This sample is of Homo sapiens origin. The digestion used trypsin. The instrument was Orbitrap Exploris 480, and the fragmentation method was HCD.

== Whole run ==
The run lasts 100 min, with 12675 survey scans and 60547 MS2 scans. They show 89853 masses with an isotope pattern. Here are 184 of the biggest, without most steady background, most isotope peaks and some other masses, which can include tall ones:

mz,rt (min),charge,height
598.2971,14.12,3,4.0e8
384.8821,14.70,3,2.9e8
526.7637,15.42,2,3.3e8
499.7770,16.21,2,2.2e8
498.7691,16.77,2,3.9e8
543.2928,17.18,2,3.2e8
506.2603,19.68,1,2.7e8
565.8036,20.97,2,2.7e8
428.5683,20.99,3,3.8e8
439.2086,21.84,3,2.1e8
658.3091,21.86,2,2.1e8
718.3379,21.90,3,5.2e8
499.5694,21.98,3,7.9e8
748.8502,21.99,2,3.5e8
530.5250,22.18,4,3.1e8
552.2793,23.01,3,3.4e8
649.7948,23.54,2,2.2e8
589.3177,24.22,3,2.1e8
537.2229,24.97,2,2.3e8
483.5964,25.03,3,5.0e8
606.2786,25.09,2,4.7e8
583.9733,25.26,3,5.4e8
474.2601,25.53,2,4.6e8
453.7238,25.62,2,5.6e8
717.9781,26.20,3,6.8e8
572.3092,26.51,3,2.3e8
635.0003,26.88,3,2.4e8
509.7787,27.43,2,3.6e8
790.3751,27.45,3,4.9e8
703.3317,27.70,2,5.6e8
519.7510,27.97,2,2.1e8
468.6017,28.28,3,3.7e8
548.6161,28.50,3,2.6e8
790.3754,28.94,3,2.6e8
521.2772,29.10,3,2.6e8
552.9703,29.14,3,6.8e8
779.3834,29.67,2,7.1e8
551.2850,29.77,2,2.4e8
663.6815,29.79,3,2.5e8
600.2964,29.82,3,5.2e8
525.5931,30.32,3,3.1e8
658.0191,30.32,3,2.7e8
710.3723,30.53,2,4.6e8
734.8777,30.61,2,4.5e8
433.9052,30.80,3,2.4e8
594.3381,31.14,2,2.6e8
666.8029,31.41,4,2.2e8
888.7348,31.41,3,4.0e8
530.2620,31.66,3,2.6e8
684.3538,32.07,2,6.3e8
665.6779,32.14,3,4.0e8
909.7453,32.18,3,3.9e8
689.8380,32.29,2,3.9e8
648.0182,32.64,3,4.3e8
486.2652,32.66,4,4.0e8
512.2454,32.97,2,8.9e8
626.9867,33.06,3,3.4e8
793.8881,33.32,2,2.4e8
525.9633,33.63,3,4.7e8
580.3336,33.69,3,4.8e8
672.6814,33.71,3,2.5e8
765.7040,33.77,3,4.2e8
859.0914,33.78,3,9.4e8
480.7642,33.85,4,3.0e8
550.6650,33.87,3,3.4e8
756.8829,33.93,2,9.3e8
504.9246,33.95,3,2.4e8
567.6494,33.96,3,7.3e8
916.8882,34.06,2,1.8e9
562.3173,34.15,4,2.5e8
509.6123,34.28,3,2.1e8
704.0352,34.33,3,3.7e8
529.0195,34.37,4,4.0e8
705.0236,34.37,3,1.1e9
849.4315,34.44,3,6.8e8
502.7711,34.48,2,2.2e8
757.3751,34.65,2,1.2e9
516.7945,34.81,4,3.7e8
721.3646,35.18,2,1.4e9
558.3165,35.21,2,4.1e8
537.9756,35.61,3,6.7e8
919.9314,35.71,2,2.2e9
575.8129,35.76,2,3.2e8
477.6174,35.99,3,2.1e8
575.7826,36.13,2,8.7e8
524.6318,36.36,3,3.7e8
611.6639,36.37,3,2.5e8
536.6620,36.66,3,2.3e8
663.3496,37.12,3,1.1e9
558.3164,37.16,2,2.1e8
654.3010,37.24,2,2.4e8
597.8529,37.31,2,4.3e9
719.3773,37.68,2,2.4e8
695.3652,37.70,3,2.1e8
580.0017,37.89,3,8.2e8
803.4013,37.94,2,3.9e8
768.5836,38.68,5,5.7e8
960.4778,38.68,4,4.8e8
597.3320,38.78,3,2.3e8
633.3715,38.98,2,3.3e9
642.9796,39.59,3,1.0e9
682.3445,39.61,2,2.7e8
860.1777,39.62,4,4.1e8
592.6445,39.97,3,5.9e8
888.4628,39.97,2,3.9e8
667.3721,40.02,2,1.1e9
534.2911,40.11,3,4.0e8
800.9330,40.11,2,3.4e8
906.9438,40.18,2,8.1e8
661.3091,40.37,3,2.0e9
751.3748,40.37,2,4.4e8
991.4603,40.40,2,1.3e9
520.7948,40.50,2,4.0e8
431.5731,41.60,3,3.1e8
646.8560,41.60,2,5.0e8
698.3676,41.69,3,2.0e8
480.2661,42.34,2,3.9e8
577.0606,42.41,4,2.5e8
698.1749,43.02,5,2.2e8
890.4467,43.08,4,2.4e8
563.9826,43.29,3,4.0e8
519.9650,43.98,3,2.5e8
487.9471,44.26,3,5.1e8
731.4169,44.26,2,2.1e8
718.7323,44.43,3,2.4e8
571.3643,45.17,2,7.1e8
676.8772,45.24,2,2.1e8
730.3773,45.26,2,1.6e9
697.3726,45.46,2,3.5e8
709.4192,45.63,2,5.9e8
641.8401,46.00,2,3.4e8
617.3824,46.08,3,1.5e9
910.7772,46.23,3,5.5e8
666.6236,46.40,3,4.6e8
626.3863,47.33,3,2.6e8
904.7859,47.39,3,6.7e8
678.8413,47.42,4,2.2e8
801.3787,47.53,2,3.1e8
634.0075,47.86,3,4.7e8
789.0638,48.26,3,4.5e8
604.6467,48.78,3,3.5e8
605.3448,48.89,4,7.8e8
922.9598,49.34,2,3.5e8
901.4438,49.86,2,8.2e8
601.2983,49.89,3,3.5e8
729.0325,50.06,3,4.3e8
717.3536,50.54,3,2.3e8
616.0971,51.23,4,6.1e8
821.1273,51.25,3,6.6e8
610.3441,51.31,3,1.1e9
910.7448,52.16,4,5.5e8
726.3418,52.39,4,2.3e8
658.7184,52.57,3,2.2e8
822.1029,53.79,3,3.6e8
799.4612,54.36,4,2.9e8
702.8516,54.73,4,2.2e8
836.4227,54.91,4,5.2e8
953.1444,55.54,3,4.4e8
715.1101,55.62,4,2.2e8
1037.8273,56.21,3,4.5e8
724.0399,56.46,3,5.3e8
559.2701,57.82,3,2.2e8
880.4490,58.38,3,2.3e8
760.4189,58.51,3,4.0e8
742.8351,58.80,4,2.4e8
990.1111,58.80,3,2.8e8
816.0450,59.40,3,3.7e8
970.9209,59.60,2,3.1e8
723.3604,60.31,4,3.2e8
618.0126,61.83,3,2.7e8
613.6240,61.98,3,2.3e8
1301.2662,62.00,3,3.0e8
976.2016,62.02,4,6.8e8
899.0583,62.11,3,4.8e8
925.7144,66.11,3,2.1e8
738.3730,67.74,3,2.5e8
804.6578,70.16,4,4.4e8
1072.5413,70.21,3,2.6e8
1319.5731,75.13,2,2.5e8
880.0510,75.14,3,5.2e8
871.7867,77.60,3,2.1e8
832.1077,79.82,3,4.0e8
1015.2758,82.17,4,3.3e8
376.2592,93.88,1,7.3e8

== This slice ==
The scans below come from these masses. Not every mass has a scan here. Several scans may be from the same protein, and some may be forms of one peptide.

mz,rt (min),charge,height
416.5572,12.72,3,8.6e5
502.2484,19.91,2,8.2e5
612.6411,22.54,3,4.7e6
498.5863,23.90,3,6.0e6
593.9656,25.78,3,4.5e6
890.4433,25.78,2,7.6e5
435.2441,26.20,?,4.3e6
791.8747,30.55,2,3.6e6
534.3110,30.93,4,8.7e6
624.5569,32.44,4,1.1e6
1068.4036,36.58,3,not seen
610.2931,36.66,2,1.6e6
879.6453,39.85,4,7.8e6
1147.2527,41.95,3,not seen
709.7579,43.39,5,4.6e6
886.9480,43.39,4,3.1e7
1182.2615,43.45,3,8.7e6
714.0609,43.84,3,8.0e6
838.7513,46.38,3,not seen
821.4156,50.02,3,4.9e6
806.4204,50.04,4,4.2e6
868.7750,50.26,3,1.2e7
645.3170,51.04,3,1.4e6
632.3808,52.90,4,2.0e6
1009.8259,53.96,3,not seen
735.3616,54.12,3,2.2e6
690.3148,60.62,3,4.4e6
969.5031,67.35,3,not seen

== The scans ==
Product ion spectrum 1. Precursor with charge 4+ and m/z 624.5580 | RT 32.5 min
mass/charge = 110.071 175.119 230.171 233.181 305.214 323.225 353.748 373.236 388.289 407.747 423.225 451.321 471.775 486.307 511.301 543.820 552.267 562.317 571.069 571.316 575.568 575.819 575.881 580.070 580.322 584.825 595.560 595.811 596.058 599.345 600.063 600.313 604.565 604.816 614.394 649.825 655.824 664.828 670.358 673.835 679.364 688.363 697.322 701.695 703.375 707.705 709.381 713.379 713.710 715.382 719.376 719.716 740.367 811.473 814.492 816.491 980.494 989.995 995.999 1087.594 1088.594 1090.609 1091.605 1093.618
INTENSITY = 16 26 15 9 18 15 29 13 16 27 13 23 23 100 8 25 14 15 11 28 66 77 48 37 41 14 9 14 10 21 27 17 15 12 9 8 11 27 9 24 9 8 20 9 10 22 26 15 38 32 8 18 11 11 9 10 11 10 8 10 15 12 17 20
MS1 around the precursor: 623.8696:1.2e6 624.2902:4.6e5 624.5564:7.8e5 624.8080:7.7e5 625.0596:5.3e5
Peak identities:
m/z 175.12: y1
m/z 486.31: y5^2
m/z 543.82: y6^2
m/z 373.24: b4^2
m/z 679.36: y9-H3PO4^2
m/z 614.39: b3-NH3
m/z 814.49: b5-H3PO4
m/z 407.75: b5-H3PO4^2
m/z 471.78: b6-H3PO4^2
m/z 600.06: precursor-H3PO4^4
m/z 110.07: Imm-H
m/z 305.21: cleaved tag
m/z 600.31: precursor-H3PO4^4 isotope
Proposed peptides:
- (tmtpro)-RGLNS(ph)QSS(ph)DDHLNK(tmtpro)R, tentative
- (tmtpro)-RGLNS(ph)QS(ph)SDDHLNK(tmtpro)R, tentative
These differ only in where the modification sits.
From: Nuclear envelope pore membrane protein POM 121 (POM121, Q96HA1) (or a close relative)

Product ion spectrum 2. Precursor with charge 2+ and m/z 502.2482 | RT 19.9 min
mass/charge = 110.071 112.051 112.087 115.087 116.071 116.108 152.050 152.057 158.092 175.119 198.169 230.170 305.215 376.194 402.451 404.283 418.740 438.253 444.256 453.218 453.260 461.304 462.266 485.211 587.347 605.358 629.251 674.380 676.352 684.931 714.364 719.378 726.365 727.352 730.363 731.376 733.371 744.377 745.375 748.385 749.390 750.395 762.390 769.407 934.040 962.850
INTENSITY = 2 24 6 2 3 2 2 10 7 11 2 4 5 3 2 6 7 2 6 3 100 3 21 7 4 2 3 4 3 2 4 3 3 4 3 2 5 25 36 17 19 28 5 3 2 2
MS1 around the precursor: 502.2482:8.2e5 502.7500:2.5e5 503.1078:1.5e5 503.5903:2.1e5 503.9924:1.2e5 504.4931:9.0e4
Peak identities:
m/z 175.12: y1
m/z 376.19: y4
m/z 404.28: b1
m/z 461.30: b2
m/z 158.09: y1-NH3
m/z 587.35: b4-H3PO4
m/z 674.38: b5-H3PO4
m/z 453.26: precursor-H3PO4^2
m/z 112.09: Imm-R-NH3
m/z 305.22: cleaved tag
Proposed peptides:
- (tmtpro)-VGS(ph)GSGR, good
- (tmtpro)-VGSGS(ph)GR, speculative
These differ only in where the modification sits.
From: Scaffold attachment factor B2 (SAFB2, Q14151)

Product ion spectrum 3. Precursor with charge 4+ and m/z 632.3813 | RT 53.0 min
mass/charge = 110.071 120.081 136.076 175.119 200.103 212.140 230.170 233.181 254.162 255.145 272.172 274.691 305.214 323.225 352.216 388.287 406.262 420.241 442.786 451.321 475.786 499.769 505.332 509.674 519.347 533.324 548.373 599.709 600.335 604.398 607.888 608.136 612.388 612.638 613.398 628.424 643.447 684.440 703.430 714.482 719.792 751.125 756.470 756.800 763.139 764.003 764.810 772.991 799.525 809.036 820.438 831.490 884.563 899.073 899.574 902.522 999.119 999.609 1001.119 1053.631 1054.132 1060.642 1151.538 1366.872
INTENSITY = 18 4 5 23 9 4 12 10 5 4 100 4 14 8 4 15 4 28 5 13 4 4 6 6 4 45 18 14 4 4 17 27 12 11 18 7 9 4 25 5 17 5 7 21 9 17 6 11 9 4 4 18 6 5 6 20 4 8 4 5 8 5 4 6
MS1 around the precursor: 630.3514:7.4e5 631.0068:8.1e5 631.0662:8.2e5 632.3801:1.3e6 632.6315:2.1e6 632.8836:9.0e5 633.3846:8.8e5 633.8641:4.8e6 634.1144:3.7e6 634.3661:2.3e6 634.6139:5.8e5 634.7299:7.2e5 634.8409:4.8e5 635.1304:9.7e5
Peak identities:
m/z 175.12: y1
m/z 272.17: y2
m/z 1054.13: y13^2
m/z 420.24: b1
m/z 533.32: b2
m/z 703.43: b4
m/z 831.49: b5
m/z 902.52: b6
m/z 772.99: b9^2
m/z 254.16: y2-H2O
m/z 255.15: y2-NH3
m/z 884.56: y5-H3PO4
m/z 442.79: y5-H3PO4^2
m/z 764.00: y8-H3PO4^2
m/z 799.53: y9-H3PO4^2
m/z 899.07: y11-H3PO4^2
m/z 505.33: a2
m/z 604.40: a3
m/z 607.89: precursor-H3PO4^4
m/z 200.10: int AQ
m/z 643.45: int PLK(tmtpro)
m/z 714.48: int APLK(tmtpro)
m/z 305.21: cleaved tag
m/z 608.14: precursor-H3PO4^4 isotope
m/z 899.57: y11-H3PO4^2 isotope
Proposed peptides:
- (tmtpro)-DLVAQAPLK(tmtpro)PK(tmtpro)T(ph)PR, firm
From: Metastasis-associated protein MTA2 (MTA2, O94776)

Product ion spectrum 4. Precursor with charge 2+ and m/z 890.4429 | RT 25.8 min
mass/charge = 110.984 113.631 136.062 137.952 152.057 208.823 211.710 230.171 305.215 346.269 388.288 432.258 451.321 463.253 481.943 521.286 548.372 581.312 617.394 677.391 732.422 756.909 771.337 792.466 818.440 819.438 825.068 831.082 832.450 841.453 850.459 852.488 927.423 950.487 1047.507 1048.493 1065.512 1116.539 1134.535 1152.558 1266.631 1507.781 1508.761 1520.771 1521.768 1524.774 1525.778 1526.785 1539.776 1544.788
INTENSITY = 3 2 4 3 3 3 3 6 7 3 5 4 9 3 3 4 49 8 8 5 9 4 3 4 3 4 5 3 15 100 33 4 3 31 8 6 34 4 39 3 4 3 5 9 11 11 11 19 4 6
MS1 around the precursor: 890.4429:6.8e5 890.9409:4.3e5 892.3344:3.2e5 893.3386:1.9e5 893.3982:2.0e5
Peak identities:
m/z 451.32: y1
m/z 548.37: y2
m/z 521.29: b2
m/z 677.39: b3
m/z 950.49: b6
m/z 1065.51: b7
m/z 617.39: y3-H3PO4
m/z 732.42: y4-H3PO4
m/z 927.42: y5-H2O
m/z 581.31: y8-H3PO4^2
m/z 818.44: b5-NH3
m/z 1047.51: b7-H2O
m/z 1048.49: b7-NH3
m/z 1134.54: b8-H3PO4
m/z 841.45: precursor-H3PO4^2
m/z 305.22: cleaved tag
Proposed peptides:
- (tmtpro)-TDRGTDDS(ph)PK(tmtpro), firm
From: Transcription elongation factor A protein-like 3 (TCEAL3, Q969E4) (or a close relative)

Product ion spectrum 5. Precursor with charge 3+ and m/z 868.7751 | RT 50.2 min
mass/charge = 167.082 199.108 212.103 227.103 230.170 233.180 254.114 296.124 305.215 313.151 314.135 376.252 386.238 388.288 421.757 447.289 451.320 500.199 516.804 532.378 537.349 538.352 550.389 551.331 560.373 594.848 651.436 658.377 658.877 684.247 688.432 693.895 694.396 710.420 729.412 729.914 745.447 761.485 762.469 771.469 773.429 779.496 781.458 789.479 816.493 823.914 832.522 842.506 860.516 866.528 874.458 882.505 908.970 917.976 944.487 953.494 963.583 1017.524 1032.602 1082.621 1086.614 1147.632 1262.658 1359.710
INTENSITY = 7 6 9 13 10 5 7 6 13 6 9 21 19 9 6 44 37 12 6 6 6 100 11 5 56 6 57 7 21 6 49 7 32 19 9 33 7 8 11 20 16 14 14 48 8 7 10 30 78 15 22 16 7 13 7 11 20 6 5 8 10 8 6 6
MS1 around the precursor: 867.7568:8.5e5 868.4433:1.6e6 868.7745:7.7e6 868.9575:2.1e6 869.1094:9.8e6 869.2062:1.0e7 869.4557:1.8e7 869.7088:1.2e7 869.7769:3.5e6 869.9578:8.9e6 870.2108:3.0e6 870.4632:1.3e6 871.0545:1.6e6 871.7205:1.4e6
Peak identities:
m/z 451.32: y1
m/z 538.35: y2
m/z 651.44: y3
m/z 779.50: y4
m/z 866.53: y5
m/z 963.58: y6
m/z 376.25: b1
m/z 447.29: b2
m/z 560.37: b3
m/z 688.43: b4
m/z 789.48: b5
m/z 860.52: b6
m/z 1086.61: b8
m/z 1359.71: b11
m/z 761.49: y4-H2O
m/z 762.47: y4-NH3
m/z 1032.60: y7-H3PO4
m/z 516.80: y7-H3PO4^2
m/z 1147.63: y8-H3PO4
m/z 1262.66: y9-H3PO4
m/z 823.91: y13-H3PO4^2
m/z 771.47: b5-H2O
m/z 842.51: b6-H2O
m/z 532.38: a3
m/z 832.52: a6
m/z 199.11: int PE-CO
m/z 227.10: int PE
m/z 296.12: int PES-H2O
m/z 313.15: int PSQ
m/z 314.14: int PES
m/z 500.20: int PESAD
m/z 305.22: cleaved tag
Proposed peptides:
- (tmtpro)-AALQTAPESADDS(ph)PSQLSK(tmtpro), firm
From: Forkhead box protein O3 (FOXO3, O43524)

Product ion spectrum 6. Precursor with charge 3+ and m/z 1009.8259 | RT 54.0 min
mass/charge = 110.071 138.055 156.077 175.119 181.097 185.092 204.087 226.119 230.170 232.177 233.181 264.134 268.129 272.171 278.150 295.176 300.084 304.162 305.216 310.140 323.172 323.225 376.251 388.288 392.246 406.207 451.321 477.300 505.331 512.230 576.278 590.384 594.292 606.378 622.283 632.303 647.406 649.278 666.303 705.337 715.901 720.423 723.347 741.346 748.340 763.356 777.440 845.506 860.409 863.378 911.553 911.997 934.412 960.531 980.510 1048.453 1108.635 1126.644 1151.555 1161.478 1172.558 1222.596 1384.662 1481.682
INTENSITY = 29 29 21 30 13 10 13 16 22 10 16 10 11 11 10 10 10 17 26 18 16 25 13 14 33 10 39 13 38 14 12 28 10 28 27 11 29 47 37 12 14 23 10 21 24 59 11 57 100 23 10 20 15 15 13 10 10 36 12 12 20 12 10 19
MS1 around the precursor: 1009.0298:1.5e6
Peak identities:
m/z 156.08: y1
m/z 512.23: y4
m/z 666.30: y6
m/z 763.36: y7
m/z 860.41: y8
m/z 1172.56: y11
m/z 1481.68: y14
m/z 741.35: y14^2
m/z 376.25: b1
m/z 477.30: b2
m/z 590.38: b3
m/z 647.41: b4
m/z 845.51: b6
m/z 649.28: y6-NH3
m/z 1126.64: b9-H3PO4
m/z 185.09: int PS
m/z 226.12: int PQ
m/z 310.14: int PPD
m/z 323.17: int PPQ
m/z 622.28: int PPDPSQ
m/z 632.30: int PPQPPD
m/z 110.07: Imm-H
m/z 305.22: cleaved tag
Proposed peptides:
- (tmtpro)-ATLGPTPTT(ph)PPQPPDPSQPPPGPMQH, tentative
- (tmtpro)-ATLGPTPT(ph)TPPQPPDPSQPPPGPMQH, tentative
These differ only in where the modification sits.
From: E3 ubiquitin-protein ligase PPP1R11 (PPP1R11, O60927)

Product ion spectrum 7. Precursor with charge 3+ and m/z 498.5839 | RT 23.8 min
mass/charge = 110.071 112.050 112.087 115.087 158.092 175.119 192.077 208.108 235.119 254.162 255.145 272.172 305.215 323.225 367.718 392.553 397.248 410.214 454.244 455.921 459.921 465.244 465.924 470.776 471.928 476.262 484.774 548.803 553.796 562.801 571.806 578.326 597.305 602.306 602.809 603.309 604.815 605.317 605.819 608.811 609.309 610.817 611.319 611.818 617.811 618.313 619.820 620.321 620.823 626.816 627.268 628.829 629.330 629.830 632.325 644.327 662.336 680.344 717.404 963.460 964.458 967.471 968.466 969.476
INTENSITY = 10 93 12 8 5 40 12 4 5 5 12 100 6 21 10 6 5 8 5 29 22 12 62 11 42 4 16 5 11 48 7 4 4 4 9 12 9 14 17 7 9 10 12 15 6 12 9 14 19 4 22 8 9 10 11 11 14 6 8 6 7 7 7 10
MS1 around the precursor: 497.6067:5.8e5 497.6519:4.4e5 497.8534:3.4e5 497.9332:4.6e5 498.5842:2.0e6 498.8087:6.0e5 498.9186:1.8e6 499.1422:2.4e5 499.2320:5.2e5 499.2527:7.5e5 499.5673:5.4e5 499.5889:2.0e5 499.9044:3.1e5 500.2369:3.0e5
Peak identities:
m/z 175.12: y1
m/z 272.17: y2
m/z 465.24: b1
m/z 578.33: b2
m/z 367.72: b3^2
m/z 484.77: b5^2
m/z 158.09: y1-NH3
m/z 254.16: y2-H2O
m/z 255.15: y2-NH3
m/z 662.34: y6-H3PO4
m/z 717.40: b3-NH3
m/z 476.26: b5-NH3^2
m/z 562.80: b7-H3PO4^2
m/z 465.92: precursor-H3PO4^3
m/z 110.07: Imm-H
m/z 112.09: Imm-R-NH3
m/z 305.22: cleaved tag
Proposed peptides:
- (tmtpro)-C(cam)LRPHSS(ph)PR, firm
From: Arf-GAP with coiled-coil, ANK repeat and PH domain-containing protein 3 (ACAP3, Q96P50)

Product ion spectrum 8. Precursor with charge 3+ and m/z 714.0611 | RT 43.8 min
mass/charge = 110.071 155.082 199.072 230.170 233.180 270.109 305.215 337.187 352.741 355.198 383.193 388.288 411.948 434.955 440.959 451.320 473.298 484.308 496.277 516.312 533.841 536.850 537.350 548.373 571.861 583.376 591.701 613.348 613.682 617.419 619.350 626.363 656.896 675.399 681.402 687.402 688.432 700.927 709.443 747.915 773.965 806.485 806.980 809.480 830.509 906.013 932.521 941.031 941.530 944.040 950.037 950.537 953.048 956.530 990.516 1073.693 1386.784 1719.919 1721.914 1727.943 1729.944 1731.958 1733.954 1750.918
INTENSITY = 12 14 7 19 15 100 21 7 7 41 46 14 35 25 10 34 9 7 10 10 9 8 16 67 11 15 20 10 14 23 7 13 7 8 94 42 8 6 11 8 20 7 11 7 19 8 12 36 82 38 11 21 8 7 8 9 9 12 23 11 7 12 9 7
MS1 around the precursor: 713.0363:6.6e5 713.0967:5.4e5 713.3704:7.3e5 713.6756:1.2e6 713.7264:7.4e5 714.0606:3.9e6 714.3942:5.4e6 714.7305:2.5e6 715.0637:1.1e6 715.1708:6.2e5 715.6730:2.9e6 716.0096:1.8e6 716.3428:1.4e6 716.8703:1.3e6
Peak identities:
m/z 451.32: y1
m/z 548.37: y2
m/z 352.74: y3^2
m/z 956.53: y5
m/z 1721.91: y11
m/z 747.92: b10-H3PO4^2
m/z 305.22: cleaved tag
Proposed peptides:
- (tmtpro)-NYVLNYLAT(ph)RPK(tmtpro), tentative
From: Exportin-7 (XPO7, Q9UIA9), if the peptide is right

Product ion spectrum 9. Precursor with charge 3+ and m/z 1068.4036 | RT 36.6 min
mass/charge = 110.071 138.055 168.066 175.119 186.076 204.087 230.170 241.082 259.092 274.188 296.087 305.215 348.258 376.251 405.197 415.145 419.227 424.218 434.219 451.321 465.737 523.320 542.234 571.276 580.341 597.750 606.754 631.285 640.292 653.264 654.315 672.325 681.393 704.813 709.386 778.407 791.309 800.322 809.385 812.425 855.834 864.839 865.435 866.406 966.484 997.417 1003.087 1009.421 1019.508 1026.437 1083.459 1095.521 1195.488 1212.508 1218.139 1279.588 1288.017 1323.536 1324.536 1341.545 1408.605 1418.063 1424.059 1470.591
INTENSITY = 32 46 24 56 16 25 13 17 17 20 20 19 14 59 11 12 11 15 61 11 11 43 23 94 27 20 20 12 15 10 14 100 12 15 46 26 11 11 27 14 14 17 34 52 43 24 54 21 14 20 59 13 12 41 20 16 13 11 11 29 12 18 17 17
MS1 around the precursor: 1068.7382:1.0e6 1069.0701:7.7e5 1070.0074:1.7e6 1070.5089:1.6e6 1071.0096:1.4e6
Peak identities:
m/z 175.12: y1
m/z 274.19: y2
m/z 434.22: y3
m/z 571.28: y4
m/z 672.33: y5
m/z 809.39: y6
m/z 405.20: y6^2
m/z 866.41: y7
m/z 1026.44: y8
m/z 1083.46: y9
m/z 542.23: y9^2
m/z 1212.51: y10
m/z 606.75: y10^2
m/z 1341.55: y11
m/z 1470.59: y12
m/z 800.32: y13^2
m/z 864.84: y14^2
m/z 376.25: b1
m/z 523.32: b2
m/z 580.34: b3
m/z 709.39: b4
m/z 654.32: y5-H2O
m/z 597.75: y10-H2O^2
m/z 1323.54: y11-H2O
m/z 791.31: y13-H2O^2
m/z 855.83: y14-H2O^2
m/z 778.41: b5-H3PO4
m/z 865.44: b6-H3PO4
m/z 966.48: b7-H3PO4
m/z 1095.52: b8-H3PO4
m/z 348.26: a1
m/z 681.39: a4
m/z 241.08: int EE-H2O
m/z 259.09: int EE
m/z 110.07: Imm-H
m/z 305.22: cleaved tag
m/z 1324.54: y11-H2O isotope
Proposed peptides:
- (tmtpro)-AFGES(ph)STES(ph)DEEEEEGC(cam)GHTHC(cam)VR, speculative
- (tmtpro)-AFGESS(ph)TES(ph)DEEEEEGC(cam)GHTHC(cam)VR, speculative
- (tmtpro)-AFGESST(ph)ES(ph)DEEEEEGC(cam)GHTHC(cam)VR, speculative
These differ only in where the modification sits.
From: E3 ubiquitin-protein ligase PPP1R11 (PPP1R11, O60927)

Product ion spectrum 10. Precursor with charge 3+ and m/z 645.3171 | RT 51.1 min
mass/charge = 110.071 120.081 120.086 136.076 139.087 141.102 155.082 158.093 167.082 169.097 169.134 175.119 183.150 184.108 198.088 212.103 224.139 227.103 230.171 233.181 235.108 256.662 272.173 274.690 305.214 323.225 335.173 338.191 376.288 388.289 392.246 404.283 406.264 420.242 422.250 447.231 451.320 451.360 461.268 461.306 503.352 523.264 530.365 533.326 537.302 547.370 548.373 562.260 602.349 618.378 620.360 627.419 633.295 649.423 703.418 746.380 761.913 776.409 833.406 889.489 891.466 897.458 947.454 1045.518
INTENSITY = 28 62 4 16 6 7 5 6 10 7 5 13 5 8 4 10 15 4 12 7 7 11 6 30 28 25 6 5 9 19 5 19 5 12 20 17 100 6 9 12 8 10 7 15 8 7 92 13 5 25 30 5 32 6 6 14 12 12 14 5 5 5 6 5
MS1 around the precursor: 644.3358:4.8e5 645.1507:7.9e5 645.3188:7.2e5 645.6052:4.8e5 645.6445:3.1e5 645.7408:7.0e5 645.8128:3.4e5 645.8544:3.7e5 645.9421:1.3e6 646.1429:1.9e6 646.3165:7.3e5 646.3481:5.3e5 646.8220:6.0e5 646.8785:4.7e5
Peak identities:
m/z 175.12: y1
m/z 447.23: y4
m/z 562.26: y5
m/z 633.30: y6
m/z 746.38: y7
m/z 833.41: y8
m/z 947.45: y9
m/z 420.24: b1
m/z 533.33: b2
m/z 620.36: b3
m/z 158.09: y1-NH3
m/z 602.35: b3-H2O
m/z 776.41: b5-H3PO4
m/z 889.49: b6-H3PO4
m/z 392.25: a1
m/z 305.21: cleaved tag
Proposed peptides:
- (tmtpro)-DISS(ph)SLNSLADSNAR, tentative
- (tmtpro)-DISSS(ph)LNSLADSNAR, tentative
These differ only in where the modification sits.
From: Metastasis-associated protein MTA2 (MTA2, O94776)

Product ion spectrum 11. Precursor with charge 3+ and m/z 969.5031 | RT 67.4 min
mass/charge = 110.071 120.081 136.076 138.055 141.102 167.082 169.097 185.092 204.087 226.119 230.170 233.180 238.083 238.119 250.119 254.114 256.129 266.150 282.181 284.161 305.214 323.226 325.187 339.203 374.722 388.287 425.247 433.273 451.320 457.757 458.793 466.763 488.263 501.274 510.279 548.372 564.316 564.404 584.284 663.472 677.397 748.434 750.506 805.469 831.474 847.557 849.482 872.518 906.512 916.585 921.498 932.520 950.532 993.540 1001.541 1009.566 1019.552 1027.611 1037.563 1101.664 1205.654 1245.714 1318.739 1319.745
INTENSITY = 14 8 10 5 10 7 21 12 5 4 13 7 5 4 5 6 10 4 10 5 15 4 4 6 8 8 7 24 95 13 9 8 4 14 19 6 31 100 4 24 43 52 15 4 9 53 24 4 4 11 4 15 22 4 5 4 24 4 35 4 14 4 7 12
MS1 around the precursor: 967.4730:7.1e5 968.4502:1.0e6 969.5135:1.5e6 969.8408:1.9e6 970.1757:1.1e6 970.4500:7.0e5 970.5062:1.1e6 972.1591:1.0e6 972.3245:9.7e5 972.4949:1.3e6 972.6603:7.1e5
Peak identities:
m/z 451.32: y1
m/z 564.40: y2
m/z 663.47: y3
m/z 750.51: y4
m/z 847.56: y5
m/z 433.27: b1
m/z 564.32: b2
m/z 677.40: b3
m/z 748.43: b4
m/z 849.48: b5
m/z 950.53: b6
m/z 1037.56: b7
m/z 1205.65: b9
m/z 1318.74: b10
m/z 916.59: y6-H3PO4
m/z 458.79: y6-H3PO4^2
m/z 1101.66: y8-H3PO4
m/z 1245.71: y10-H3PO4
m/z 831.47: b5-H2O
m/z 932.52: b6-H2O
m/z 1019.55: b7-H2O
m/z 1009.57: a7
m/z 141.10: int PA-CO
m/z 167.08: int SP-H2O
m/z 169.10: int PA
m/z 185.09: int SP
m/z 238.12: int SPA-H2O
m/z 256.13: int SPA
m/z 266.15: int PSV-H2O
m/z 282.18: int PAL
m/z 284.16: int PSV
m/z 584.28: int PALMNG
m/z 305.21: cleaved tag
m/z 1319.75: b10 isotope
Proposed peptides:
- (tmtpro)-QMLATTSPALMNGSGQS(ph)PSVLK(tmtpro), firm
From: Dedicator of cytokinesis protein 9 (DOCK9, Q9BZ29)

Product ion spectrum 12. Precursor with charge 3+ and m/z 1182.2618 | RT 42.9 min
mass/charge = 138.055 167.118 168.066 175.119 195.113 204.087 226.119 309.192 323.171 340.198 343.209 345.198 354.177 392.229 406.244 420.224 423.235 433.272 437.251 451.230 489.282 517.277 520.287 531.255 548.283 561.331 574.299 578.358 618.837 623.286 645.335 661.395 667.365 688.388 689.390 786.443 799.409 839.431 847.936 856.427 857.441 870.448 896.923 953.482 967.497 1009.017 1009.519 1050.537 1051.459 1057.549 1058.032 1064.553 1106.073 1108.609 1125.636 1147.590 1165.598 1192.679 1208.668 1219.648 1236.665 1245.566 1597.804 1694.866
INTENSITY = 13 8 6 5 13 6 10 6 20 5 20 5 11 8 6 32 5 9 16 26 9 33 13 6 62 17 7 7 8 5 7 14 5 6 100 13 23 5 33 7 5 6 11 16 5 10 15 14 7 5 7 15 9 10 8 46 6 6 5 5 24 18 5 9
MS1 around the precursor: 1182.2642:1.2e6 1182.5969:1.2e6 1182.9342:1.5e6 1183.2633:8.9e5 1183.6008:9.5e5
Peak identities:
m/z 175.12: y1
m/z 343.21: y3
m/z 1051.46: y9
m/z 1245.57: y11
m/z 623.29: y11^2
m/z 896.92: y16^2
m/z 433.27: b1
m/z 561.33: b2
m/z 689.39: b3
m/z 786.44: b4
m/z 1108.61: b7
m/z 1236.67: b8
m/z 856.43: y8-H3PO4
m/z 953.48: y9-H3PO4
m/z 1050.54: y10-H3PO4
m/z 1147.59: y11-H3PO4
m/z 574.30: y11-H3PO4^2
m/z 1597.80: y15-H3PO4
m/z 799.41: y15-H3PO4^2
m/z 1694.87: y16-H3PO4
m/z 847.94: y16-H3PO4^2
m/z 1009.02: y19-H3PO4^2
m/z 1057.55: y20-H3PO4^2
m/z 1106.07: y21-H3PO4^2
m/z 1219.65: b8-NH3
m/z 661.40: a3
m/z 1208.67: a8
m/z 167.12: int PP-CO
m/z 195.11: int PP
m/z 226.12: int QP
m/z 323.17: int QPP
m/z 354.18: int QQP
m/z 420.22: int QPPP
m/z 451.23: int QQPP
m/z 517.28: int PPPPQ
m/z 548.28: int PPPQQ
m/z 645.34: int PPPQQP
m/z 1009.52: y19-H3PO4^2 isotope
Proposed peptides:
- (tmtpro)-QQQPPPQQPPPPQPPPQQPPPPPSYS(ph)PAR, good
- (tmtpro)-QQQPPPQQPPPPQPPPQQPPPPPS(ph)YSPAR, speculative
These differ only in where the modification sits.
From: Heterogeneous nuclear ribonucleoprotein U-like protein 1 (HNRNPUL1, Q9BUJ2)

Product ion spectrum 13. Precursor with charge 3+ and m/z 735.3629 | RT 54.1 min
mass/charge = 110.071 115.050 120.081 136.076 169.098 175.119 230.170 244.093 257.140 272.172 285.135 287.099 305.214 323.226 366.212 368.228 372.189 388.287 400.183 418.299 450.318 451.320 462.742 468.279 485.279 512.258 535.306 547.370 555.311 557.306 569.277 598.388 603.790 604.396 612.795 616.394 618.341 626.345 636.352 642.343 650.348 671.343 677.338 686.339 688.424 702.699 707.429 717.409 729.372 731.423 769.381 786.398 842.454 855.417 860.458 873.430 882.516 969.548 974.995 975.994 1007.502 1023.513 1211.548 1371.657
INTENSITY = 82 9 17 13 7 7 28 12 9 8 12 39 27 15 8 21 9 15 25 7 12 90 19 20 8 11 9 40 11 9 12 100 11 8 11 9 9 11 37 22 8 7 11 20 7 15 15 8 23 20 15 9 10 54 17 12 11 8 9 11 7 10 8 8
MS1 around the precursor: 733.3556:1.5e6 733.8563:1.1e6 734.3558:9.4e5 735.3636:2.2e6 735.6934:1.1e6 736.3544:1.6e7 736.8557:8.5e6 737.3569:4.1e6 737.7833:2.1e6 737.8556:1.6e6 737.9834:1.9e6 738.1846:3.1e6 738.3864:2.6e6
Peak identities:
m/z 451.32: y1
m/z 598.39: y2
m/z 368.23: y3^2
m/z 882.52: y4
m/z 969.55: y5
m/z 485.28: y5^2
m/z 626.35: y8^2
m/z 468.28: b1
m/z 555.31: b2
m/z 642.34: b3
m/z 729.37: b4
m/z 786.40: b5
m/z 855.42: b6-H3PO4
m/z 1023.51: b8-H3PO4
m/z 1371.66: b11-H3PO4
m/z 702.70: precursor-H3PO4^3
m/z 169.10: int PA
m/z 257.14: int FH-CO
m/z 285.14: int FH
m/z 110.07: Imm-H
m/z 120.08: Imm-F
m/z 136.08: Imm-Y
m/z 305.21: cleaved tag
Proposed peptides:
- (tmtpro)-YSSSGS(ph)PANSFHFK(tmtpro), firm
From: Eukaryotic elongation factor 2 kinase (EEF2K, O00418)

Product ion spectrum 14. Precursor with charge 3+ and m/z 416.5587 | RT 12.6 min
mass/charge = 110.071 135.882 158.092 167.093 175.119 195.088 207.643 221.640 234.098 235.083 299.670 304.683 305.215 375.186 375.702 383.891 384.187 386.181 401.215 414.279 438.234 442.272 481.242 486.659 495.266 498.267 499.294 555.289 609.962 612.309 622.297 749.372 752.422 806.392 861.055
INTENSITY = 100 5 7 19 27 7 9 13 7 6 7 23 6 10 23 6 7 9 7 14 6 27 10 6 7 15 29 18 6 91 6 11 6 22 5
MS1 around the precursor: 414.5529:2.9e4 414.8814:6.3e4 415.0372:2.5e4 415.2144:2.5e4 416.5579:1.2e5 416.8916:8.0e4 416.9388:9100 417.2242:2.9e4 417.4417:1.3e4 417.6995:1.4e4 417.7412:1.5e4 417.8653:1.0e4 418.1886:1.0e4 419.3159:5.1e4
Peak identities:
m/z 175.12: y1
m/z 401.22: y3
m/z 498.27: y4
m/z 555.29: y5
m/z 612.31: y6
m/z 749.37: y7
m/z 375.19: y7^2
m/z 806.39: y8
m/z 442.27: b1
m/z 221.64: b1^2
m/z 499.29: b2
m/z 375.70: b5^2
m/z 158.09: y1-NH3
m/z 384.19: y3-NH3
m/z 481.24: y4-NH3
m/z 414.28: a1
m/z 167.09: int GH-CO
m/z 195.09: int GH
m/z 110.07: Imm-H
m/z 305.22: cleaved tag
Proposed peptides:
- (tmtpro)-HGHGGPPER, firm
From: Scaffold attachment factor B2 (SAFB2, Q14151)

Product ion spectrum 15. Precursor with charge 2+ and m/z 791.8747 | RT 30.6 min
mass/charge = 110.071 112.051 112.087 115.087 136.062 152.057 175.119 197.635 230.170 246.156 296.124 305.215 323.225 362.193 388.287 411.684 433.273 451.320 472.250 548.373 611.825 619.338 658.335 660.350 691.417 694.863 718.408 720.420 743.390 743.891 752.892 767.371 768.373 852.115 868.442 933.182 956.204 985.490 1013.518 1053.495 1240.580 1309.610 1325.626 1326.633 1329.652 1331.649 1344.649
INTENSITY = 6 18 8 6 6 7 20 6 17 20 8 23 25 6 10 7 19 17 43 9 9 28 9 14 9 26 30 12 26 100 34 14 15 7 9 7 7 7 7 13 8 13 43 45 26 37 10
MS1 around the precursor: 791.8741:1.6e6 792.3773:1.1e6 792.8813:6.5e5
Peak identities:
m/z 175.12: y1
m/z 246.16: y2
m/z 472.25: y4
m/z 433.27: b1
m/z 619.34: b3
m/z 718.41: b4
m/z 767.37: y7-H3PO4
m/z 1013.52: b7-H3PO4
m/z 112.09: Imm-R-NH3
m/z 305.22: cleaved tag
Proposed peptides:
- (tmtpro)-QGEVPES(ph)PEAR, firm
From: Nuclear body protein SP140-like protein (SP140L, Q9H930)

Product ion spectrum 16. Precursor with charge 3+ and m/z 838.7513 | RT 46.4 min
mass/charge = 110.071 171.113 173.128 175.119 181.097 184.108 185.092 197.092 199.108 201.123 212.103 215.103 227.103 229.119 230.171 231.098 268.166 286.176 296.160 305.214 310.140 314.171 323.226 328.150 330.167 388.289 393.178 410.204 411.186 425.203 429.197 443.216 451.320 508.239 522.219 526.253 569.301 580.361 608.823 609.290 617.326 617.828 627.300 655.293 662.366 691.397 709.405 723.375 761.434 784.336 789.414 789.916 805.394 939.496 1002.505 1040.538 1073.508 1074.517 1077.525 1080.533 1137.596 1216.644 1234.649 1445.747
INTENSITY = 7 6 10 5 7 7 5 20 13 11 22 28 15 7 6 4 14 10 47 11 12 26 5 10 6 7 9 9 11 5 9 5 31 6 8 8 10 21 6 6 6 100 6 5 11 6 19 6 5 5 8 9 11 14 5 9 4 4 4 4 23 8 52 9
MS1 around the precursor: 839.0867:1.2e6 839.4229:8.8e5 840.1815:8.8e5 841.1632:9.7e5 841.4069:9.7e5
Peak identities:
m/z 451.32: y1
m/z 580.36: y2
m/z 709.41: y3
m/z 939.50: y5
m/z 1040.54: y6
m/z 1137.60: y7
m/z 569.30: y7^2
m/z 1234.65: y8
m/z 617.83: y8^2
m/z 1445.75: y10
m/z 723.38: y10^2
m/z 215.10: b2
m/z 314.17: b3
m/z 443.22: b4
m/z 691.40: y3-H2O
m/z 1216.64: y8-H2O
m/z 608.82: y8-H2O^2
m/z 197.09: b2-H2O
m/z 296.16: b3-H2O
m/z 425.20: b4-H2O
m/z 286.18: a3
m/z 171.11: int TP-CO
m/z 173.13: int TV-CO
m/z 181.10: int TP-H2O
m/z 184.11: int PN-CO
m/z 199.11: int TP
m/z 201.12: int TV
m/z 212.10: int PN
m/z 227.10: int EP
m/z 229.12: int VE
m/z 231.10: int ET
m/z 310.14: int PET-H2O
m/z 328.15: int PET
m/z 330.17: int TVE
m/z 410.20: int PTPN
m/z 429.20: int PETT
m/z 526.25: int PETTP
m/z 627.30: int PETTPT
m/z 655.29: int PPTTEE
m/z 305.21: cleaved tag
Proposed peptides:
- (ac)-ATVEPETTPTPNPPTTEEEK(tmtpro), firm
From: Eukaryotic translation initiation factor 4E (EIF4E, P06730)

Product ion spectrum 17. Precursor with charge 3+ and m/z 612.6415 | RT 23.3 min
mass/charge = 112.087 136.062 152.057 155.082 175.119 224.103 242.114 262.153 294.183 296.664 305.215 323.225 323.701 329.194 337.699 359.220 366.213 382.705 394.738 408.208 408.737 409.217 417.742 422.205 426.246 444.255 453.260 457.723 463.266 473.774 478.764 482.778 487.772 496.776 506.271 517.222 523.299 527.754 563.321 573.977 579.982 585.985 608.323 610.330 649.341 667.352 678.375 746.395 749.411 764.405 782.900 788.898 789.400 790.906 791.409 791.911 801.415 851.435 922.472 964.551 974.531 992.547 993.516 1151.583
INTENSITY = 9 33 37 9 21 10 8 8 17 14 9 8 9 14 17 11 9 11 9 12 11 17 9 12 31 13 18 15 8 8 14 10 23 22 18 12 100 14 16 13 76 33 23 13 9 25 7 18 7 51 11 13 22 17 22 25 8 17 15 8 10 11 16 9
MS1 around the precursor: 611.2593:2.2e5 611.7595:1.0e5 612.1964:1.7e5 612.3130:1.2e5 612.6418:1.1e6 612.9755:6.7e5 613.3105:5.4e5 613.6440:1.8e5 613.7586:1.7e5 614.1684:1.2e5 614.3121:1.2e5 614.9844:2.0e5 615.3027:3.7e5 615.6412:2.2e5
Peak identities:
m/z 175.12: y1
m/z 329.19: y3
m/z 426.25: y4
m/z 523.30: y5
m/z 262.15: y5^2
m/z 610.33: y6
m/z 667.35: y7
m/z 764.41: y8
m/z 382.71: y8^2
m/z 851.44: y9
m/z 922.47: y10
m/z 993.52: y11
m/z 1151.58: y13
m/z 422.21: b5^2
m/z 457.72: b6^2
m/z 409.22: y4-NH3
m/z 506.27: y5-NH3
m/z 296.66: y6-H2O^2
m/z 649.34: y7-H2O
m/z 746.40: y8-H2O
m/z 294.18: b3-H3PO4^2
m/z 337.70: b4-H3PO4^2
m/z 408.74: b6-H3PO4^2
m/z 444.26: b7-H3PO4^2
m/z 974.53: b8-H3PO4
m/z 487.77: b8-H3PO4^2
m/z 527.75: b8-H2O^2
m/z 608.32: b11-H3PO4^2
m/z 579.98: precursor-H3PO4^3
m/z 155.08: int PG
m/z 224.10: int SPG-H2O
m/z 242.11: int SPG
m/z 112.09: Imm-R-NH3
m/z 305.22: cleaved tag
Proposed peptides:
- (tmtpro)-RGS(ph)SAAASPGSPPPGR, good
From: Serine/threonine-protein kinase 32C (STK32C, Q86UX6)

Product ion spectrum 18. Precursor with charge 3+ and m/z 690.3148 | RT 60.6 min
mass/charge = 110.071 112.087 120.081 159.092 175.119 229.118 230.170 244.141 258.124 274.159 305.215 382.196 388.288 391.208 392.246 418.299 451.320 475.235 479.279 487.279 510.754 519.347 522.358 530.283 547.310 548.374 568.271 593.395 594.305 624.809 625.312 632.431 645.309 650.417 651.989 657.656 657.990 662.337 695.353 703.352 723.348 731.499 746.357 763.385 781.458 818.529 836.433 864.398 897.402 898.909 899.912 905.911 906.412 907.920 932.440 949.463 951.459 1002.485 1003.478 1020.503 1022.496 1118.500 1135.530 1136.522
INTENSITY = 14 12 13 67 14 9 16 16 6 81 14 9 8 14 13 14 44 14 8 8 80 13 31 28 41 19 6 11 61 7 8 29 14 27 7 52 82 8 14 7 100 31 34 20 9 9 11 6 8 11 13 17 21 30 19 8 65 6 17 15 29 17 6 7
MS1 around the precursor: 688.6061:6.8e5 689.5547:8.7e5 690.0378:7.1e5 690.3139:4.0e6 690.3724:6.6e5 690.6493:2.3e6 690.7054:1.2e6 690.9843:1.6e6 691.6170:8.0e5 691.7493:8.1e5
Peak identities:
m/z 175.12: y1
m/z 392.25: b1
m/z 479.28: b2
m/z 594.31: b3
m/z 723.35: b4
m/z 836.43: b5
m/z 951.46: b6
m/z 1022.50: b7
m/z 244.14: y2-H3PO4
m/z 547.31: y4-H3PO4
m/z 274.16: y4-H3PO4^2
m/z 662.34: y5-H3PO4
m/z 763.39: y6-H3PO4
m/z 382.20: y6-H3PO4^2
m/z 949.46: y7-H3PO4
m/z 475.24: y7-H3PO4^2
m/z 1020.50: y8-H3PO4
m/z 510.75: y8-H3PO4^2
m/z 1135.53: y9-H3PO4
m/z 568.27: y9-H3PO4^2
m/z 624.81: y10-H3PO4^2
m/z 695.35: a4
m/z 657.66: precursor-H3PO4^3
m/z 229.12: int LD
m/z 258.12: int AW
m/z 112.09: Imm-R-NH3
m/z 120.08: Imm-F
m/z 159.09: Imm-W
m/z 305.22: cleaved tag
m/z 625.31: y10-H3PO4^2 isotope
m/z 657.99: precursor-H3PO4^3 isotope
Proposed peptides:
- (tmtpro)-SSDELDAWTDFRS(ph)R, firm
From: Forkhead box protein O3 (FOXO3, O43524)

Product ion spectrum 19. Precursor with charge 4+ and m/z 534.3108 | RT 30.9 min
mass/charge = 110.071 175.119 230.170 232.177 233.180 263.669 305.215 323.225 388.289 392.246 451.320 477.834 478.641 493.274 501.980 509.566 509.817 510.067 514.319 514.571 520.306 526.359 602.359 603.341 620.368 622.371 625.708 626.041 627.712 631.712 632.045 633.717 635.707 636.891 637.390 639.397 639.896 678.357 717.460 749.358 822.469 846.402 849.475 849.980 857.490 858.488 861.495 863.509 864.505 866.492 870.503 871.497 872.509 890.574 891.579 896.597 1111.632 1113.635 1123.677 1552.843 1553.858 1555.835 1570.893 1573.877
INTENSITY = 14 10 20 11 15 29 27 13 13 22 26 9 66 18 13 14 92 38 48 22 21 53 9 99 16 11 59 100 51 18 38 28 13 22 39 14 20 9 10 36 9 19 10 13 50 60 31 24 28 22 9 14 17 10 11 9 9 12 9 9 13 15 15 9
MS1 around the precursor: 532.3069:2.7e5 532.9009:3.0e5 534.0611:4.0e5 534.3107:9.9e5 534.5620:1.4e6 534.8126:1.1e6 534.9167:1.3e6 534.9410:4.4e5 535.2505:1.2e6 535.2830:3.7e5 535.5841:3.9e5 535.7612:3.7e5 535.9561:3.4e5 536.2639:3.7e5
Peak identities:
m/z 451.32: y1
m/z 477.83: y3^2
m/z 526.36: y4^2
m/z 717.46: y7^2
m/z 478.64: y7^3
m/z 392.25: b1
m/z 520.31: b2
m/z 603.34: b3-H3PO4
m/z 493.27: b6-H3PO4^2
m/z 509.82: precursor-H3PO4^4
m/z 305.22: cleaved tag
m/z 510.07: precursor-H3PO4^4 isotope
Proposed peptides:
- (tmtpro)-SQT(ph)PERPAK(tmtpro)K(tmtpro), firm
From: Nuclear envelope pore membrane protein POM 121 (POM121, Q96HA1) (or a close relative)

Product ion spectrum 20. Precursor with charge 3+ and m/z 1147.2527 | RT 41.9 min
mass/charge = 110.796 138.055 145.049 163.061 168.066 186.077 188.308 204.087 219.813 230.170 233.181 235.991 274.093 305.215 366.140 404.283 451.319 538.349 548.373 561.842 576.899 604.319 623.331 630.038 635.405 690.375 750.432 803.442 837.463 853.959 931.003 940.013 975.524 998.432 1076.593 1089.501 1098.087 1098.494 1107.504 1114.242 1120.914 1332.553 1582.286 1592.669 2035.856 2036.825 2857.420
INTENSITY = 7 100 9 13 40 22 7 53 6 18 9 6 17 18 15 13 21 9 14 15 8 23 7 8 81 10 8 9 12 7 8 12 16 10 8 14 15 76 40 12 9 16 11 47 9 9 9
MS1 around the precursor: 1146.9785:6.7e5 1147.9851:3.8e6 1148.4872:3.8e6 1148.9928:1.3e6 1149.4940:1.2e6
Peak identities:
m/z 451.32: y1
m/z 538.35: y2
m/z 635.41: y3
m/z 750.43: y4
m/z 837.46: y5
m/z 690.38: b3
m/z 561.84: b4^2
m/z 803.44: b9^2
m/z 853.96: b10^2
m/z 940.01: b12^2
m/z 975.52: b13^2
m/z 931.00: b12-H2O^2
m/z 305.22: cleaved tag
Proposed peptides:
- (tmtpro)-QQEK(tmtpro)PEGAETTAATTNGS(ph)LSDPSK(tmtpro), fair
- (tmtpro)-QQEK(tmtpro)PEGAETTAATTNGSLS(ph)DPSK(tmtpro), speculative
- (tmtpro)-QQEK(tmtpro)PEGAETTAATT(ph)NGSLSDPSK(tmtpro), speculative
These differ only in where the modification sits.
From: LIM and cysteine-rich domains protein 1 (LMCD1, Q9NZU5)

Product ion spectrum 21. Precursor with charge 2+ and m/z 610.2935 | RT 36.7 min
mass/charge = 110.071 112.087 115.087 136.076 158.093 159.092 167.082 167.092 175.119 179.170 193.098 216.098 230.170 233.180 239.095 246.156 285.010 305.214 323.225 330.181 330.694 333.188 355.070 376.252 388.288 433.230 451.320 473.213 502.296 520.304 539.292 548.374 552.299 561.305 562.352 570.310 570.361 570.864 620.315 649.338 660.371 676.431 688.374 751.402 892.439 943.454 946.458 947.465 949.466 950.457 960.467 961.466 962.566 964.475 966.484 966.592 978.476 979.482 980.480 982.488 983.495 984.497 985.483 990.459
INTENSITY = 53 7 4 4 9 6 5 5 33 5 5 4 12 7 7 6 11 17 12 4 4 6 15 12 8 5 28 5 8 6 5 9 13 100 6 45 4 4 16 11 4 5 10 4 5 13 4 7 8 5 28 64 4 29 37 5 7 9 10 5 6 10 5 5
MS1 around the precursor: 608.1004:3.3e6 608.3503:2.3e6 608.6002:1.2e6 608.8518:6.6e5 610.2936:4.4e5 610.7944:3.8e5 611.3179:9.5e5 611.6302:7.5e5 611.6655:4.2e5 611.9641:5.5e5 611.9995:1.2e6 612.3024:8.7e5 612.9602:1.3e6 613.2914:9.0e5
Peak identities:
m/z 175.12: y1
m/z 246.16: y2
m/z 333.19: y3
m/z 620.32: y5
m/z 376.25: b1
m/z 158.09: y1-NH3
m/z 502.30: b3-H3PO4
m/z 688.37: b4-H3PO4
m/z 561.31: precursor-H3PO4^2
m/z 112.09: Imm-R-NH3
m/z 159.09: Imm-W
m/z 305.21: cleaved tag
Proposed peptides:
- (tmtpro)-AGS(ph)WTSAR, good
From: InaD-like protein (PATJ, Q8NI35)

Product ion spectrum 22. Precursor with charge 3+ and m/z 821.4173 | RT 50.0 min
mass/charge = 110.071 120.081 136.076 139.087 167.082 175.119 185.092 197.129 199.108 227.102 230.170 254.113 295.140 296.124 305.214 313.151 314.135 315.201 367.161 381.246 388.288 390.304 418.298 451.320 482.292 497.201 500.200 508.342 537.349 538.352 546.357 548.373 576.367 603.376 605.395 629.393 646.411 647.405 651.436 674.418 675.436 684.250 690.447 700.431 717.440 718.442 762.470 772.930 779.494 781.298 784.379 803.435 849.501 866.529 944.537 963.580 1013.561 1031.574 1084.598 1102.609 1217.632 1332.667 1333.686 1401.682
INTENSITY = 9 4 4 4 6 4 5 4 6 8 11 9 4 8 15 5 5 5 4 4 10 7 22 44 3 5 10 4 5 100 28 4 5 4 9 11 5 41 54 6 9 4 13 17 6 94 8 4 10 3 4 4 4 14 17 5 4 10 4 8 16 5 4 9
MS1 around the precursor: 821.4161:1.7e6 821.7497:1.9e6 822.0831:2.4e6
Compared with scan 5, the neutral mass is about 142.07 Da lighter. Recurring here: scan 5's y1, y2, y3, y4, y5 and y6. Shifted by that mass: that scan's b3 to 418.30 (b1 here), b4 to 546.36 (b2 here), b5 to 647.41 (b3 here), b6 to 718.44 (b4 here), b8 to 944.54 (b6 here).
Peak identities:
m/z 451.32: y1
m/z 538.35: y2
m/z 651.44: y3
m/z 779.49: y4
m/z 866.53: y5
m/z 963.58: y6
m/z 482.29: y6^2
m/z 418.30: b1
m/z 546.36: b2
m/z 647.41: b3
m/z 718.44: b4
m/z 944.54: b6
m/z 1031.57: b7
m/z 1102.61: b8
m/z 1217.63: b9
m/z 1332.67: b10
m/z 762.47: y4-NH3
m/z 381.25: y4-H2O^2
m/z 849.50: y5-NH3
m/z 1333.69: y10-H3PO4
m/z 629.39: b3-H2O
m/z 700.43: b4-H2O
m/z 1013.56: b7-H2O
m/z 1084.60: b8-H2O
m/z 1401.68: b11-H3PO4
m/z 390.30: a1
m/z 690.45: a4
m/z 167.08: int PS-H2O
m/z 185.09: int PS
m/z 199.11: int PE-CO
m/z 227.10: int PE
m/z 295.14: int PSQ-H2O
m/z 296.12: int PES-H2O
m/z 313.15: int PSQ
m/z 314.14: int PES
m/z 500.20: int PESAD
m/z 305.21: cleaved tag
Proposed peptides:
- (tmtpro)-LQTAPESADDS(ph)PSQLSK(tmtpro), firm
From: Forkhead box protein O3 (FOXO3, O43524)

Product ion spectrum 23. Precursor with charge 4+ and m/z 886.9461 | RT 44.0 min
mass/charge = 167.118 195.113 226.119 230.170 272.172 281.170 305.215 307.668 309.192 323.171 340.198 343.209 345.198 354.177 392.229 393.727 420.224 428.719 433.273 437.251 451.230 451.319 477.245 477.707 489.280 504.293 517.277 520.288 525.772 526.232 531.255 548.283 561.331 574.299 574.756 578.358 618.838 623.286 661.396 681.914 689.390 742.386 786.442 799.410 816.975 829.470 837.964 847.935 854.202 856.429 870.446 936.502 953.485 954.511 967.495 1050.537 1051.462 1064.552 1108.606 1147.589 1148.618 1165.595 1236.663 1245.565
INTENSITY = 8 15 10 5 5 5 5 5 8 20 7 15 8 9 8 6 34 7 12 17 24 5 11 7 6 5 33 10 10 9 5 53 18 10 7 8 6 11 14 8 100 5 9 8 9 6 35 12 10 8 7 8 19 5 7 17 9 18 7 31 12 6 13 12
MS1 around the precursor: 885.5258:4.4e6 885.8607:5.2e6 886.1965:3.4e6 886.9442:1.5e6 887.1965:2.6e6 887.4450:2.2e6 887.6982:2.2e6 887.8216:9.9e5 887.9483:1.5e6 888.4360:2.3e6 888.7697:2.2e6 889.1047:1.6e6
Same neutral mass as scan 12, at another charge. The peaks in common include scan 12's b3, b4, b7, b8, y3, y9, y11 and y11^2.
Peak identities:
m/z 343.21: y3
m/z 477.71: y8^2
m/z 1051.46: y9
m/z 526.23: y9^2
m/z 574.76: y10^2
m/z 1245.57: y11
m/z 623.29: y11^2
m/z 433.27: b1
m/z 561.33: b2
m/z 689.39: b3
m/z 786.44: b4
m/z 1108.61: b7
m/z 1236.66: b8
m/z 856.43: y8-H3PO4
m/z 428.72: y8-H3PO4^2
m/z 953.49: y9-H3PO4
m/z 477.25: y9-H3PO4^2
m/z 1050.54: y10-H3PO4
m/z 525.77: y10-H3PO4^2
m/z 1147.59: y11-H3PO4
m/z 574.30: y11-H3PO4^2
m/z 799.41: y15-H3PO4^2
m/z 847.94: y16-H3PO4^2
m/z 661.40: a3
m/z 167.12: int PP-CO
m/z 195.11: int PP
m/z 226.12: int QP
m/z 323.17: int QPP
m/z 354.18: int QQP
m/z 420.22: int QPPP
m/z 451.23: int QQPP
m/z 517.28: int PPPPQ
m/z 548.28: int PPPQQ
m/z 305.22: cleaved tag
Proposed peptides:
- (tmtpro)-QQQPPPQQPPPPQPPPQQPPPPPSYS(ph)PAR, fair
- (tmtpro)-QQQPPPQQPPPPQPPPQQPPPPPS(ph)YSPAR, speculative
These differ only in where the modification sits.
From: Heterogeneous nuclear ribonucleoprotein U-like protein 1 (HNRNPUL1, Q9BUJ2)

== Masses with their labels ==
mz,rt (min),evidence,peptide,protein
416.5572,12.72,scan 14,(tmtpro)-HGHGGPPER,SAFB2
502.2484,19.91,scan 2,(tmtpro)-VGS(ph)GSGR (site uncertain),SAFB2
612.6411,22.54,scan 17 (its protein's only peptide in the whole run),(tmtpro)-RGS(ph)SAAASPGSPPPGR,STK32C (rests on one peptide)
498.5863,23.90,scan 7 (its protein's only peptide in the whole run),(tmtpro)-C(cam)LRPHSS(ph)PR,ACAP3 (rests on one peptide)
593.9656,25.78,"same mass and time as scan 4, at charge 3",(tmtpro)-TDRGTDDS(ph)PK(tmtpro),TCEAL3 (or a close relative)
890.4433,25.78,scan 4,(tmtpro)-TDRGTDDS(ph)PK(tmtpro),TCEAL3 (or a close relative)
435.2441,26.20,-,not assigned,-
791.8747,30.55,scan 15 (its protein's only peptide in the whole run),(tmtpro)-QGEVPES(ph)PEAR,SP140L (rests on one peptide)
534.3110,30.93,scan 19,(tmtpro)-SQT(ph)PERPAK(tmtpro)K(tmtpro),POM121 (or a close relative)
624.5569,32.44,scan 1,(tmtpro)-RGLNS(ph)QSS(ph)DDHLNK(tmtpro)R (site uncertain),POM121 (or a close relative)
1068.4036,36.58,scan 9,(tmtpro)-AFGES(ph)STES(ph)DEEEEEGC(cam)GHTHC(cam)VR (site uncertain),PPP1R11
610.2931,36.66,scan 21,(tmtpro)-AGS(ph)WTSAR,PATJ
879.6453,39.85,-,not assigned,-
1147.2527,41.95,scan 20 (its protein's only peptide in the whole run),(tmtpro)-QQEK(tmtpro)PEGAETTAATTNGS(ph)LSDPSK(tmtpro) (site uncertain),LMCD1 (rests on one peptide)
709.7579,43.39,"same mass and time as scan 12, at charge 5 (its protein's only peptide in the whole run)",(tmtpro)-QQQPPPQQPPPPQPPPQQPPPPPSYS(ph)PAR (site uncertain),HNRNPUL1 (rests on one peptide)
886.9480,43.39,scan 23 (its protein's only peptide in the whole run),(tmtpro)-QQQPPPQQPPPPQPPPQQPPPPPSYS(ph)PAR (site uncertain),HNRNPUL1 (rests on one peptide)
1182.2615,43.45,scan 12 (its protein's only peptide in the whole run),(tmtpro)-QQQPPPQQPPPPQPPPQQPPPPPSYS(ph)PAR (site uncertain),HNRNPUL1 (rests on one peptide)
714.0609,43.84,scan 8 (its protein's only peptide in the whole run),(tmtpro)-NYVLNYLAT(ph)RPK(tmtpro) (only a guess),"XPO7, if the peptide is right (rests on one peptide)"
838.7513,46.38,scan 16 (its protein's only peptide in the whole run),(ac)-ATVEPETTPTPNPPTTEEEK(tmtpro),EIF4E (rests on one peptide)
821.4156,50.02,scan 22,(tmtpro)-LQTAPESADDS(ph)PSQLSK(tmtpro),FOXO3
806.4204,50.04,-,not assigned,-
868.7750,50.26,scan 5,(tmtpro)-AALQTAPESADDS(ph)PSQLSK(tmtpro),FOXO3
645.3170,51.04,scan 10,(tmtpro)-DISS(ph)SLNSLADSNAR (site uncertain),MTA2
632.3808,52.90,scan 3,(tmtpro)-DLVAQAPLK(tmtpro)PK(tmtpro)T(ph)PR,MTA2
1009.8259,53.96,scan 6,(tmtpro)-ATLGPTPTT(ph)PPQPPDPSQPPPGPMQH (site uncertain),PPP1R11
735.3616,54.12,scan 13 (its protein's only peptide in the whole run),(tmtpro)-YSSSGS(ph)PANSFHFK(tmtpro),EEF2K (rests on one peptide)
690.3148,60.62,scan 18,(tmtpro)-SSDELDAWTDFRS(ph)R,FOXO3
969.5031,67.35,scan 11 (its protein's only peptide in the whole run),(tmtpro)-QMLATTSPALMNGSGQS(ph)PSVLK(tmtpro),DOCK9 (rests on one peptide)

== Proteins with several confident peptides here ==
- Scans 1 and 19: 2 peptides of Nuclear envelope pore membrane protein POM 121 (POM121, Q96HA1). These scans cover residues 374-388 and 445-454 of its 1249 residues. Each could also come from a close relative.
- Scans 2 and 14: 2 peptides of Scaffold attachment factor B2 (SAFB2, Q14151). These scans cover residues 401-407 and 805-813 of its 953 residues.
- Scans 3 and 10: 2 peptides of Metastasis-associated protein MTA2 (MTA2, O94776). These scans cover residues 50-64 and 523-536 of its 668 residues.
- Scans 5, 18 and 22: 3 peptides of Forkhead box protein O3 (FOXO3, O43524). These scans cover residues 272-290 and 299-312 of its 673 residues.
- Scans 6 and 9: 2 peptides of E3 ubiquitin-protein ligase PPP1R11 (PPP1R11, O60927). These scans cover residues 69-92 and 101-126 of its 126 residues.